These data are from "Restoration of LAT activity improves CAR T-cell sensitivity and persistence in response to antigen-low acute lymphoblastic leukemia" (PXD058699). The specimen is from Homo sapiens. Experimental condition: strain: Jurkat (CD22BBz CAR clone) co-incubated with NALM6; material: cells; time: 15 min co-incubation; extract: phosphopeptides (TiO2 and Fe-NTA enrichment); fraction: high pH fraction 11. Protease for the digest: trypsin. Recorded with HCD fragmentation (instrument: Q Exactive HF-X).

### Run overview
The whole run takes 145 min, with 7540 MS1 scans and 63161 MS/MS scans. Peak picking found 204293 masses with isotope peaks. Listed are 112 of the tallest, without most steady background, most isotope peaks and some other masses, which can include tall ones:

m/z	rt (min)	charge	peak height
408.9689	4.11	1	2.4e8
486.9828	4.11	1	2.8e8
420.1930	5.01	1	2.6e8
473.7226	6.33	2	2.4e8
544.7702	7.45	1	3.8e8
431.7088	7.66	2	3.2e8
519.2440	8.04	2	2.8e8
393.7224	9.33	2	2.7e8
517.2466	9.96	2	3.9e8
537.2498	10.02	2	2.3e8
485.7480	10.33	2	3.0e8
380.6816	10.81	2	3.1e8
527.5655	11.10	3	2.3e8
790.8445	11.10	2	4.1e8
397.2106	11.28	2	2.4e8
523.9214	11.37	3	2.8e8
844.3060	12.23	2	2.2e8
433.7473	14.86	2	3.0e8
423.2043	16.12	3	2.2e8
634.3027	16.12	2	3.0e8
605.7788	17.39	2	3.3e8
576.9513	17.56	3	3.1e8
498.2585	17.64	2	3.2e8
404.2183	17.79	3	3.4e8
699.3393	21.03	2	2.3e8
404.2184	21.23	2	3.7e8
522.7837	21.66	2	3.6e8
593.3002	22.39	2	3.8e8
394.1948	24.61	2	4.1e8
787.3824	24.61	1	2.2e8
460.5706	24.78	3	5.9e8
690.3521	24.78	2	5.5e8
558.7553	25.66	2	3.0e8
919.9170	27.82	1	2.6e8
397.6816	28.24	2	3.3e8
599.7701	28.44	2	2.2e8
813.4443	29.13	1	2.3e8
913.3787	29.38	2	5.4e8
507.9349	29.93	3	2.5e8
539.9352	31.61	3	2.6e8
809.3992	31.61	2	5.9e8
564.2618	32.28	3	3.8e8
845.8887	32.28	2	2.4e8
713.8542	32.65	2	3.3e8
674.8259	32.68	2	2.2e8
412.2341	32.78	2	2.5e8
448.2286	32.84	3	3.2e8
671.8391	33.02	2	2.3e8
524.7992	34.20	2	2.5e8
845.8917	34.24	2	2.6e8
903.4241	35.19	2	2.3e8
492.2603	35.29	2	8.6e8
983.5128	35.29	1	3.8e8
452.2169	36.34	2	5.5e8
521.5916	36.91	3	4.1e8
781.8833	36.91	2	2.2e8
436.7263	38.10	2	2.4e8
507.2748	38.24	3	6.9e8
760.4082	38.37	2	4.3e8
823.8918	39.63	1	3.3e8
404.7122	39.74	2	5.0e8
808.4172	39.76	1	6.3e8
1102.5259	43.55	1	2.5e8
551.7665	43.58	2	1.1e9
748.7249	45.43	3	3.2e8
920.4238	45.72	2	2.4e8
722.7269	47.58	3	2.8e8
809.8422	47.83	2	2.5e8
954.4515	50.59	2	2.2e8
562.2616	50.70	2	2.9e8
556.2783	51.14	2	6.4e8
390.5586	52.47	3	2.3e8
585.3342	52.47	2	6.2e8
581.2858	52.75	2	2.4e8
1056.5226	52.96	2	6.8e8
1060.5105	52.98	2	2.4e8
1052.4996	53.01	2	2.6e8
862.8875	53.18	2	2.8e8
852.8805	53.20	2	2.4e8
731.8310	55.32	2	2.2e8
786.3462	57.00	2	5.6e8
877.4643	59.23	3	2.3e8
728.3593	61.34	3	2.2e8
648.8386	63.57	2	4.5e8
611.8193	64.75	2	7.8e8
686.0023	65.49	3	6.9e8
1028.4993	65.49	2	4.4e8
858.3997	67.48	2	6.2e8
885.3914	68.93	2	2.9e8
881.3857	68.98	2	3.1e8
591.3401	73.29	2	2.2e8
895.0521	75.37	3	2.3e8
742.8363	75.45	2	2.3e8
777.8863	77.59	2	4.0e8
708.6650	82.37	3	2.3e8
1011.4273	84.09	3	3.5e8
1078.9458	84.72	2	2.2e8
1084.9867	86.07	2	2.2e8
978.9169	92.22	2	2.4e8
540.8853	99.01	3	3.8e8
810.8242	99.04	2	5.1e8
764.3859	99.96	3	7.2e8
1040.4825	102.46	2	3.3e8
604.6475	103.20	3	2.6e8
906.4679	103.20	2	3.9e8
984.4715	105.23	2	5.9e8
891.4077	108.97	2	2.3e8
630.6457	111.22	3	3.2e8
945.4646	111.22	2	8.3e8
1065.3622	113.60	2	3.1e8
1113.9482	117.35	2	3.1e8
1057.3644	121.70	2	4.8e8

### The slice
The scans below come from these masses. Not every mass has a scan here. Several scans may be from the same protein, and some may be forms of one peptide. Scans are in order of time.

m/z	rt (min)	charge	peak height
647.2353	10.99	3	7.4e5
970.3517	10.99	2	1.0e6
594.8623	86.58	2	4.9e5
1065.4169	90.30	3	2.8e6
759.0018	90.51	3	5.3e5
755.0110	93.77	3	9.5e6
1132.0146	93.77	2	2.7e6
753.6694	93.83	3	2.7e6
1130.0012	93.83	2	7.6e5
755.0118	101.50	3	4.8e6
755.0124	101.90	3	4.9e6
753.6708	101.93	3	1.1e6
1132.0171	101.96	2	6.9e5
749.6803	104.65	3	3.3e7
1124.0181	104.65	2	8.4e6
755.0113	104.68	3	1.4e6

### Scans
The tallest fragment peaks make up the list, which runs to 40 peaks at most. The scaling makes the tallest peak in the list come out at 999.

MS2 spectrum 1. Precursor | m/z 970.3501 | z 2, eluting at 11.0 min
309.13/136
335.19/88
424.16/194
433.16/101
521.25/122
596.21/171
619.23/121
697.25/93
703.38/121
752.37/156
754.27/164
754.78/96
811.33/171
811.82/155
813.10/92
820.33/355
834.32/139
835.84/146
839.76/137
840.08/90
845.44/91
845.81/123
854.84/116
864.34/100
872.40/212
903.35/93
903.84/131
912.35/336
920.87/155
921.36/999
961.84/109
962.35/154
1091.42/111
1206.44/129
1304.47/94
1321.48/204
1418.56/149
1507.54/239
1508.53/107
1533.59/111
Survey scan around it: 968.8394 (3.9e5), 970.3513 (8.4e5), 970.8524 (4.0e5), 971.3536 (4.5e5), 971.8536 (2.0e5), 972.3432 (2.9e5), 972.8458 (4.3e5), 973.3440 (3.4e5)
Fragment ions:
921.36	precursor-H3PO4²⁺
820.33	b_15²⁺
1507.54	b_14
1321.48	b_12
424.16	b_4
596.21	b_6
811.33	b_15-H2O²⁺
754.27	b_14²⁺
811.82	b_15-NH3²⁺
962.35	precursor-NH3²⁺ iso1
1418.56	y_13-H3PO4
835.84	y_15-H3PO4²⁺
834.32	b_8
309.13	b_3
903.84	b_16²⁺
1206.44	b_11
521.25	y_5-H3PO4
619.23	y_5
854.84	b_16-H3PO4²⁺
1091.42	b_10
1533.59	y_14-H3PO4
961.84	precursor-NH3²⁺
433.16	y_3
864.34	y_16-H3PO4²⁺
1304.47	b_12-NH3
697.25	b_7
335.19	y_3-H3PO4
Putative peptide: NGHDGDTHQEDDGEK[+4.0251]S[+79.9663]D (0.99)

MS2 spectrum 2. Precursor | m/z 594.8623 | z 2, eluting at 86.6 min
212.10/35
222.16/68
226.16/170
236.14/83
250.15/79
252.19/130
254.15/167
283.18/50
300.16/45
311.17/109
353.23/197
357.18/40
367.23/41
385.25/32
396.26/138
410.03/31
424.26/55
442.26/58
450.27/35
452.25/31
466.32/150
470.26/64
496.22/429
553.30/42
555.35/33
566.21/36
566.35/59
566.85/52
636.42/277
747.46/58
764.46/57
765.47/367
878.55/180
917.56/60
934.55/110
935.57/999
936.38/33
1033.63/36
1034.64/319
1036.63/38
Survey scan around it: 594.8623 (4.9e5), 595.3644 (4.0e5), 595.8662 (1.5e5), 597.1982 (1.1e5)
Fragment ions:
935.57	y_9
765.47	y_7
1034.64	y_10
636.42	y_6
353.23	y_3
878.55	y_8
226.16	a_3
254.15	b_3
466.32	y_4
396.26	a_5
252.19	y_2
311.17	b_4
236.14	b_3-H2O
917.56	y_9-H2O
566.35	y_11²⁺
747.46	y_7-H2O
424.26	b_5
283.18	a_4
300.16	int. GLE
553.30	b_6
367.23	int. PVGL
357.18	int. GLEG
385.25	int. GLLT
Putative peptide: GPVGLEGLLTTK[+4.0251] (0.99)

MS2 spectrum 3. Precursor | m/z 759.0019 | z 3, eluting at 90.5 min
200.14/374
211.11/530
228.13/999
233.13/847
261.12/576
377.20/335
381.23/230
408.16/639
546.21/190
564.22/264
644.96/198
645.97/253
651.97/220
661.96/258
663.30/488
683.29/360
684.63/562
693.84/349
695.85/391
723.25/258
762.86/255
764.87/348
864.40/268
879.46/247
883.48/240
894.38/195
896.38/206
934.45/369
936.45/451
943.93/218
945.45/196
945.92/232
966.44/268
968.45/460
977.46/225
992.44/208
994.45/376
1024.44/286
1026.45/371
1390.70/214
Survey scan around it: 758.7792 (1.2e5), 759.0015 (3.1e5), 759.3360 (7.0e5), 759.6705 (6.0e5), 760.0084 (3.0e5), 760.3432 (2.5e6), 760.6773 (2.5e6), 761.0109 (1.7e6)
Fragment ions:
228.13	b_2
408.16	int. PYM[+15.9949]
211.11	b_2-NH3
200.14	a_2
683.29	y_16³⁺
693.84	y_11²⁺
377.20	y_3
1024.44	y_16²⁺
879.46	y_7
992.44	y_16-CH4SO²⁺
894.38	y_14²⁺
Putative peptide: INPYM[+15.9949]SS[+79.9663]PC[+57.0215]HIEM[+15.9949]ILTEK (0.65); alternatively INPYM[+15.9949]S[+79.9663]SPC[+57.0215]HIEM[+15.9949]ILTEK (0.20); alternatively INPY[+79.9663]M[+15.9949]SSPC[+57.0215]HIEM[+15.9949]ILTEK (0.05)
Same sequence; the site is what is uncertain.

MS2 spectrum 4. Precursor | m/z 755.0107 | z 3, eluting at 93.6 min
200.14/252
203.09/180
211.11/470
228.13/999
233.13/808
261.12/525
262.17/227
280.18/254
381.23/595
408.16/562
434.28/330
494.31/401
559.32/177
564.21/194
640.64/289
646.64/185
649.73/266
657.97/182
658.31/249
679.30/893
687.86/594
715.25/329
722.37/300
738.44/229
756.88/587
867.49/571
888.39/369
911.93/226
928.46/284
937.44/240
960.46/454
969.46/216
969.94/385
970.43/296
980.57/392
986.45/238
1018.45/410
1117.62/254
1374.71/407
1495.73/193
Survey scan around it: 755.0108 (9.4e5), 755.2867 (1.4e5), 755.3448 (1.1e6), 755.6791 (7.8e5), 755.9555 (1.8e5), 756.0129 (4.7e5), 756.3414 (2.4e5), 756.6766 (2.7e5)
Fragment ions:
228.13	b_2
679.30	y_16³⁺
233.13	int. PY-CO
381.23	y_3
687.86	y_11²⁺
867.49	y_7
408.16	int. PYM[+15.9949]
261.12	int. PY
211.11	b_2-NH3
1018.45	y_16²⁺
1374.71	y_11
494.31	y_4
980.57	y_8
888.39	y_14²⁺
722.37	y_12-H3PO4²⁺
1117.62	y_9
280.18	y_2
200.14	a_2
986.45	y_16-CH4SO²⁺
738.44	y_6
262.17	y_2-H2O
969.46	y_16-H3PO4²⁺
559.32	y_9²⁺
Putative peptide: INPYM[+15.9949]SS[+79.9663]PC[+57.0215]HIEMILTEK[+4.0251] (0.98)

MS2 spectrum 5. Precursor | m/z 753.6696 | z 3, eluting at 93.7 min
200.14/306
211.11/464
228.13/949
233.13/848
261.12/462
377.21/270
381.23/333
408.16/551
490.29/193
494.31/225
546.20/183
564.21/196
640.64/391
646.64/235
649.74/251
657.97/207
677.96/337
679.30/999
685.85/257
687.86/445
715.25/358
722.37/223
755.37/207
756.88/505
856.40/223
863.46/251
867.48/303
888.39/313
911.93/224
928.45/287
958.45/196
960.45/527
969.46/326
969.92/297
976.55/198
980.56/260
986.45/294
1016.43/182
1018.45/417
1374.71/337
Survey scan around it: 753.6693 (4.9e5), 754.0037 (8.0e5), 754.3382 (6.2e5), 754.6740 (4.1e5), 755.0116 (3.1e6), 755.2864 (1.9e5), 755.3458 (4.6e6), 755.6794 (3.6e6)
Fragment ions:
228.13	b_2
211.11	b_2-NH3
715.25	b_5
677.96	y_16³⁺
200.14	a_2
377.21	y_3
685.85	y_11²⁺
863.46	y_7
490.29	y_4
1016.43	y_16²⁺
Putative peptide: INPY[+79.9663]M[+15.9949]SSPC[+57.0215]HIEMILTEK (0.45); alternatively INPYM[+15.9949]SS[+79.9663]PC[+57.0215]HIEMILTEK (0.30); alternatively INPYM[+15.9949]S[+79.9663]SPC[+57.0215]HIEMILTEK (0.10)
Same sequence; the site is what is uncertain.

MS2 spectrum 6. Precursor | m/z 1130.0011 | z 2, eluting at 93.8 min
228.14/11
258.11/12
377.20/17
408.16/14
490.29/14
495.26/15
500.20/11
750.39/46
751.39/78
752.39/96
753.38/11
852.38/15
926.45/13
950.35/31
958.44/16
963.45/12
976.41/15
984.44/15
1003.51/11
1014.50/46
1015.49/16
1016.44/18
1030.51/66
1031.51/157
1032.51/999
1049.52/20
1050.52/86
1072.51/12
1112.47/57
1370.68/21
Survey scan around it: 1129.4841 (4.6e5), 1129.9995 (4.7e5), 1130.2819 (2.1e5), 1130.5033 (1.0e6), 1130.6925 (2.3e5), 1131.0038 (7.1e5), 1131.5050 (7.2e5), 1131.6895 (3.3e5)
Fragment ions:
1370.68	y_11
1016.44	y_16²⁺
377.20	y_3
984.44	y_16-CH4SO²⁺
490.29	y_4
228.14	b_2
Putative peptide: INPYM[+15.9949]SS[+79.9663]PC[+57.0215]HIEMILTEK (0.40); alternatively INPYM[+15.9949]S[+79.9663]SPC[+57.0215]HIEMILTEK (0.15); alternatively INPY[+79.9663]M[+15.9949]SSPC[+57.0215]HIEMILTEK (0.05); alternatively other (0.40)
Same sequence; the site is what is uncertain.

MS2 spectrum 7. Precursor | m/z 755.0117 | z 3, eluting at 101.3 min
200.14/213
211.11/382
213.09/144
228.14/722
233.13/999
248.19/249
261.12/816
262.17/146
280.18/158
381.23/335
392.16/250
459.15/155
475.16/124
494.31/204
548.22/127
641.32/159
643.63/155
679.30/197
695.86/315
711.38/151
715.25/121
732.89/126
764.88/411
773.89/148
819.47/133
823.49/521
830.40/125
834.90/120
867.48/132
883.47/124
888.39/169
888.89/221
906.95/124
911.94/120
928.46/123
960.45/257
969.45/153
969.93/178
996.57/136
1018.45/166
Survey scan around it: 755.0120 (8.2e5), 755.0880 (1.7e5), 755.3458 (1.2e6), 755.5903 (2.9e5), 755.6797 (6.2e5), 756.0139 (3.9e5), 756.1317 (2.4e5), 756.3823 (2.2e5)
The same precursor as scan 4, but 8 min later. A modification may sit on another residue here, which would move the fragments between the two sites. The peaks in common include that scan's b_2, y_2, y_3, y_4, y_14²⁺, y_16²⁺ and y_16³⁺.
Fragment ions:
228.14	b_2
211.11	b_2-NH3
381.23	y_3
695.86	y_11²⁺
392.16	int. PYM
888.89	y_14²⁺ iso1
200.14	a_2
494.31	y_4
679.30	y_16³⁺
969.93	y_15²⁺
888.39	y_14²⁺
1018.45	y_16²⁺
280.18	y_2
969.45	y_16-H3PO4²⁺
773.89	y_13-H3PO4²⁺
262.17	y_2-H2O
996.57	y_8
883.47	y_7
Putative peptide: INPYMSS[+79.9663]PC[+57.0215]HIEM[+15.9949]ILTEK[+4.0251] (0.75); alternatively INPYMS[+79.9663]SPC[+57.0215]HIEM[+15.9949]ILTEK[+4.0251] (0.25)
Same sequence; the site is what is uncertain.

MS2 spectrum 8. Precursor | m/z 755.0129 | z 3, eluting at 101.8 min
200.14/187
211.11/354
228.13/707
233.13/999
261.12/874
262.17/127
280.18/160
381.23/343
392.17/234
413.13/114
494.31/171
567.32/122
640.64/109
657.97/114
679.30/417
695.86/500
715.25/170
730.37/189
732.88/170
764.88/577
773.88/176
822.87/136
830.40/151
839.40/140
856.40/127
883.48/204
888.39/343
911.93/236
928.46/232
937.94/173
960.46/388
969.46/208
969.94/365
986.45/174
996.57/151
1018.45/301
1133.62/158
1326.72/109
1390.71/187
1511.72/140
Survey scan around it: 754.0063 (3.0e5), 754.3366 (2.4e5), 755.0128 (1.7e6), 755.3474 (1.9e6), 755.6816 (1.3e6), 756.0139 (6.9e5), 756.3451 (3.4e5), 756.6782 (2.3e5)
Same precursor as scan 4, but 8 min later. A modification may sit on another residue here, which would move the fragments between the two sites. Recurring here: that scan's b_2, y_2, y_3, y_4, y_14²⁺, y_16²⁺ and y_16³⁺.
Fragment ions:
233.13	int. PY-CO
261.12	int. PY
228.13	b_2
695.86	y_11²⁺
679.30	y_16³⁺
211.11	b_2-NH3
888.39	y_14²⁺
381.23	y_3
1018.45	y_16²⁺
392.17	int. PYM
969.46	y_16-H3PO4²⁺
883.48	y_7
730.37	y_12-H3PO4²⁺
1390.71	y_11
200.14	a_2
773.88	y_13-H3PO4²⁺
986.45	y_16-CH4SO²⁺
494.31	y_4
280.18	y_2
1133.62	y_9
996.57	y_8
839.40	y_14-H3PO4²⁺
822.87	y_13²⁺
856.40	y_14-CH4SO²⁺
262.17	y_2-H2O
567.32	y_9²⁺
Putative peptide: INPYMSS[+79.9663]PC[+57.0215]HIEM[+15.9949]ILTEK[+4.0251] (0.95)

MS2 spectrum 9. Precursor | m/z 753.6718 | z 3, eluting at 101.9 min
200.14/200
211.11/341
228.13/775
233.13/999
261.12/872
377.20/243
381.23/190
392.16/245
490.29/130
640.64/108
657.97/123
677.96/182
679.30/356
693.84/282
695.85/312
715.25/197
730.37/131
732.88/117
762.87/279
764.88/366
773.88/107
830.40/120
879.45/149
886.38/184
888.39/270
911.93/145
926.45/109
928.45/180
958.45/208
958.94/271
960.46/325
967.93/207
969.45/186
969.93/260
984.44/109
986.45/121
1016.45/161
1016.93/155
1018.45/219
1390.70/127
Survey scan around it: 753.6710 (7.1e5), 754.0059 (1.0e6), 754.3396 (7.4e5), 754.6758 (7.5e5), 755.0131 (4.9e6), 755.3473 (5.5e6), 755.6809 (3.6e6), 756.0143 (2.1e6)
Against scan 4, this peptide measures about 4.02 Da lighter. Recurring here: that scan's b_2. Moved by the same mass, divided by the ion's charge: that scan's y_3 to 377.20, y_4 to 490.29, y_14²⁺ to 886.38, y_16²⁺ to 1016.45, y_16³⁺ to 677.96.
Fragment ions:
228.13	b_2
211.11	b_2-NH3
693.84	y_11²⁺
392.16	int. PYM
377.20	y_3
200.14	a_2
886.38	y_14²⁺
677.96	y_16³⁺
1016.45	y_16²⁺
879.45	y_7
490.29	y_4
984.44	y_16-CH4SO²⁺
Putative peptide: INPYMSS[+79.9663]PC[+57.0215]HIEM[+15.9949]ILTEK (0.65); alternatively INPYMS[+79.9663]SPC[+57.0215]HIEM[+15.9949]ILTEK (0.20)
Same sequence; the site is what is uncertain.

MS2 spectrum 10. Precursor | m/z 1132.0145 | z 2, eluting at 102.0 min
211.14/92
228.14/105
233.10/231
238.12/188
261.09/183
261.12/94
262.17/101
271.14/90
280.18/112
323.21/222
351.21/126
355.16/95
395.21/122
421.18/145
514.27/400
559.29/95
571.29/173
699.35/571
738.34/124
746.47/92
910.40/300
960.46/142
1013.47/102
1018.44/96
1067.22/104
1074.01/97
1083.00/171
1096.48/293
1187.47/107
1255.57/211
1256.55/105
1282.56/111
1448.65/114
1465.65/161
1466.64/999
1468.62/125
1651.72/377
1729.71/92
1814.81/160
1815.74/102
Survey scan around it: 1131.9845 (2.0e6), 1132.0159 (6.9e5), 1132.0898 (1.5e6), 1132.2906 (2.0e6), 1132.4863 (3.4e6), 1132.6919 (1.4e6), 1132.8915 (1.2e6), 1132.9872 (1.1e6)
Fragment ions:
1083.00	precursor-H3PO4²⁺
280.18	y_2
1282.56	b_11-H2O
228.14	b_2
262.17	y_2-H2O
1018.44	y_16²⁺
Putative peptide: INPYMSSPC[+57.0215]HIEM[+15.9949]ILT[+79.9663]EK[+4.0251] (0.25); alternatively INPYMSS[+79.9663]PC[+57.0215]HIEM[+15.9949]ILTEK[+4.0251] (0.15); alternatively INPYMS[+79.9663]SPC[+57.0215]HIEM[+15.9949]ILTEK[+4.0251] (0.15); alternatively other (0.45)
Same sequence; the site is what is uncertain.

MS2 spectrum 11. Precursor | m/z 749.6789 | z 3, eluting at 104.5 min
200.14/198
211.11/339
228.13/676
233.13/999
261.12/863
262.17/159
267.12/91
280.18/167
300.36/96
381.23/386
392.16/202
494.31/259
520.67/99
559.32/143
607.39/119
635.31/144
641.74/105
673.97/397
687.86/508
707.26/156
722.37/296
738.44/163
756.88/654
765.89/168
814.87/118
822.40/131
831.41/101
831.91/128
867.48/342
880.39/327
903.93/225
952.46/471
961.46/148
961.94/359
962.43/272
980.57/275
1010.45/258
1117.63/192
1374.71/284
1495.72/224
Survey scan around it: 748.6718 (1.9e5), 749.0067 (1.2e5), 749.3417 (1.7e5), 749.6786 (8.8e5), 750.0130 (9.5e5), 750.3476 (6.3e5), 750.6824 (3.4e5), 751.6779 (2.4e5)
Compared with scan 4, this peptide measures about 16.00 Da lighter. Shared peaks include scan 4's y_4, y_6, y_7, y_8, y_9, y_9²⁺, y_11 and y_11²⁺. Moved by the same mass, divided by the ion's charge: that scan's y_14²⁺ to 880.39, y_16²⁺ to 1010.45, y_16³⁺ to 673.97.
Fragment ions:
233.13	int. PY-CO
261.12	int. PY
228.13	b_2
687.86	y_11²⁺
673.97	y_16³⁺
381.23	y_3
867.48	y_7
211.11	b_2-NH3
880.39	y_14²⁺
722.37	y_12-H3PO4²⁺
1374.71	y_11
980.57	y_8
494.31	y_4
1010.45	y_16²⁺
392.16	int. PYM
200.14	a_2
1117.63	y_9
765.89	y_13-H3PO4²⁺
280.18	y_2
738.44	y_6
262.17	y_2-H2O
961.46	y_16-H3PO4²⁺
559.32	y_9²⁺
607.39	y_5
814.87	y_13²⁺
Putative peptide: INPYMSS[+79.9663]PC[+57.0215]HIEMILTEK[+4.0251] (0.98)

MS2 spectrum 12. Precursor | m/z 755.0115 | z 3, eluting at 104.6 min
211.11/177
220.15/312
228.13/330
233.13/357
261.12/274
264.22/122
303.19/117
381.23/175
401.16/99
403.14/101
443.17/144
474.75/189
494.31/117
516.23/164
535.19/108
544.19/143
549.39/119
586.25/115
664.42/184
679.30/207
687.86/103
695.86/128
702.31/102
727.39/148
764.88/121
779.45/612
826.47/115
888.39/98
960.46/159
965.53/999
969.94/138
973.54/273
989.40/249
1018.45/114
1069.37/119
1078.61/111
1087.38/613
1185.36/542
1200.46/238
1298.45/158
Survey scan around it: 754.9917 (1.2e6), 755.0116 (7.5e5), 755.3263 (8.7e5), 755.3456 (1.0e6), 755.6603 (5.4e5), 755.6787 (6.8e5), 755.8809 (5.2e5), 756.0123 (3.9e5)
Fragment ions:
228.13	b_2
679.30	y_16³⁺
211.11	b_2-NH3
381.23	y_3
695.86	y_11²⁺
494.31	y_4
1018.45	y_16²⁺
888.39	y_14²⁺
Putative peptide: INPYMS[+79.9663]SPC[+57.0215]HIEM[+15.9949]ILTEK[+4.0251] (0.45); alternatively INPYM[+15.9949]SS[+79.9663]PC[+57.0215]HIEMILTEK[+4.0251] (0.30); alternatively INPYM[+15.9949]S[+79.9663]SPC[+57.0215]HIEMILTEK[+4.0251] (0.10); alternatively other (0.15)
Same sequence; the site is what is uncertain.

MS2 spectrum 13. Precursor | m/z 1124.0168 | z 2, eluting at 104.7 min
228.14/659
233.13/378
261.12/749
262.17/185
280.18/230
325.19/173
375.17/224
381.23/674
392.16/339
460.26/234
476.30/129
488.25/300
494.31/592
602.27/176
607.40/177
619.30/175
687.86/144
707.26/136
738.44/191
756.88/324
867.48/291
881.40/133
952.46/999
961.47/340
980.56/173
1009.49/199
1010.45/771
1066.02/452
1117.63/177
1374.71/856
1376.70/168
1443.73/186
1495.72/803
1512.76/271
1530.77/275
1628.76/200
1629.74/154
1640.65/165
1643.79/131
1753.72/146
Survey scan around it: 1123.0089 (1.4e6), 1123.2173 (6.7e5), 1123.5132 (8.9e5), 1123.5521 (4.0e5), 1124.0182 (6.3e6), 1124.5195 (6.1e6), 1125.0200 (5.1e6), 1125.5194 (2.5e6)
The same neutral mass as scan 11, in a different charge state and at about the same time. Shared peaks include that scan's y_5, y_6, y_7, y_8, y_9, y_11, y_11²⁺ and y_16²⁺.
Fragment ions:
1374.71	y_11
1010.45	y_16²⁺
261.12	int. PY
381.23	y_3
228.14	b_2
494.31	y_4
233.13	int. PY-CO
961.47	y_16-H3PO4²⁺
392.16	int. PYM
488.25	b_4
867.48	y_7
1530.77	y_13-H3PO4
460.26	a_4
280.18	y_2
375.17	int. NPY
738.44	y_6
1443.73	y_12-H3PO4
262.17	y_2-H2O
1117.63	y_9
607.40	y_5
602.27	b_5-NH3
619.30	b_5
325.19	b_3
980.56	y_8
1640.65	b_13
1753.72	b_14
687.86	y_11²⁺
476.30	y_4-H2O
Putative peptide: INPYMSS[+79.9663]PC[+57.0215]HIEMILTEK[+4.0251] (0.95)

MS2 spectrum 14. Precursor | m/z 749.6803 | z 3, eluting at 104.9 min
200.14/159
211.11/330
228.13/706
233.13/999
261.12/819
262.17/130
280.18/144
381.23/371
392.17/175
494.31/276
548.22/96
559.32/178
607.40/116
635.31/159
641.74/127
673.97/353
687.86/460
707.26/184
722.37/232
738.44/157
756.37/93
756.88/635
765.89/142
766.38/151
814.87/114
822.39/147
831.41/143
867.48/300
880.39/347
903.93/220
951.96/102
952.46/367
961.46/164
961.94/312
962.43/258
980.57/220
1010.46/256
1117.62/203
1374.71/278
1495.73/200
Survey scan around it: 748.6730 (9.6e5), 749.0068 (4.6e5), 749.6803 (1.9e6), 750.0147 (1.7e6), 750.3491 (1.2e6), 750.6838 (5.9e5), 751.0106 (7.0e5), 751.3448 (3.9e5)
Same neutral mass as scan 13, in a different charge state and at about the same time. The peaks in common include scan 13's y_5, y_6, y_7, y_8, y_9, y_11, y_11²⁺ and y_16²⁺.
Fragment ions:
233.13	int. PY-CO
261.12	int. PY
228.13	b_2
687.86	y_11²⁺
381.23	y_3
673.97	y_16³⁺
880.39	y_14²⁺
211.11	b_2-NH3
867.48	y_7
1374.71	y_11
494.31	y_4
1010.46	y_16²⁺
722.37	y_12-H3PO4²⁺
980.57	y_8
1117.62	y_9
559.32	y_9²⁺
392.17	int. PYM
961.46	y_16-H3PO4²⁺
200.14	a_2
738.44	y_6
766.38	y_13-H3PO4²⁺ iso1
280.18	y_2
831.41	y_14-H3PO4²⁺
765.89	y_13-H3PO4²⁺
262.17	y_2-H2O
607.40	y_5
814.87	y_13²⁺
Putative peptide: INPYMSS[+79.9663]PC[+57.0215]HIEMILTEK[+4.0251] (0.95)

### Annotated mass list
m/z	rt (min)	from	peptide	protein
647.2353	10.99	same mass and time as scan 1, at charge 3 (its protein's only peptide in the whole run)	NGHDGDTHQEDDGEK[+4.0251]S[+79.9663]D	TLE5 (rests on one peptide)
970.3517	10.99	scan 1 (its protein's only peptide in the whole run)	NGHDGDTHQEDDGEK[+4.0251]S[+79.9663]D	TLE5 (rests on one peptide)
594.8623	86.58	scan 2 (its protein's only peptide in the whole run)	GPVGLEGLLTTK[+4.0251]	ALDH18A1 (rests on one peptide)
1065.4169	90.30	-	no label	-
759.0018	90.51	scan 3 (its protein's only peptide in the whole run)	INPYM[+15.9949]SS[+79.9663]PC[+57.0215]HIEM[+15.9949]ILTEK (site uncertain)	RPL17 (rests on one peptide)
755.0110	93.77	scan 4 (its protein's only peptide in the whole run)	INPYM[+15.9949]SS[+79.9663]PC[+57.0215]HIEMILTEK[+4.0251]	RPL17 (rests on one peptide)
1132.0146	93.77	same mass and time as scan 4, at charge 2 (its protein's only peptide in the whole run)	INPYM[+15.9949]SS[+79.9663]PC[+57.0215]HIEMILTEK[+4.0251]	RPL17 (rests on one peptide)
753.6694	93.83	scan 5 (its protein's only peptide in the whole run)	INPY[+79.9663]M[+15.9949]SSPC[+57.0215]HIEMILTEK (site uncertain)	RPL17 (rests on one peptide)
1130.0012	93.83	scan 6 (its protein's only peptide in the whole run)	INPYM[+15.9949]SS[+79.9663]PC[+57.0215]HIEMILTEK (only a guess)	RPL17, if the peptide is right (rests on one peptide)
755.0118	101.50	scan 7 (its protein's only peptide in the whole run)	INPYMSS[+79.9663]PC[+57.0215]HIEM[+15.9949]ILTEK[+4.0251] (site uncertain)	RPL17 (rests on one peptide)
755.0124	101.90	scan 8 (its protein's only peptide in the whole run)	INPYMSS[+79.9663]PC[+57.0215]HIEM[+15.9949]ILTEK[+4.0251]	RPL17 (rests on one peptide)
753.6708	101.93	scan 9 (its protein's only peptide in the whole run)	INPYMSS[+79.9663]PC[+57.0215]HIEM[+15.9949]ILTEK (site uncertain)	RPL17 (rests on one peptide)
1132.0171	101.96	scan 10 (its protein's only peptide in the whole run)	INPYMSSPC[+57.0215]HIEM[+15.9949]ILT[+79.9663]EK[+4.0251] (only a guess)	RPL17, if the peptide is right (rests on one peptide)
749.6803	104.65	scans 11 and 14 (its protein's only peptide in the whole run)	INPYMSS[+79.9663]PC[+57.0215]HIEMILTEK[+4.0251]	RPL17 (rests on one peptide)
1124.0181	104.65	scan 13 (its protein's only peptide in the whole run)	INPYMSS[+79.9663]PC[+57.0215]HIEMILTEK[+4.0251]	RPL17 (rests on one peptide)
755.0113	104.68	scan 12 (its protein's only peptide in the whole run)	INPYMS[+79.9663]SPC[+57.0215]HIEM[+15.9949]ILTEK[+4.0251] (only a guess)	RPL17, if the peptide is right (rests on one peptide)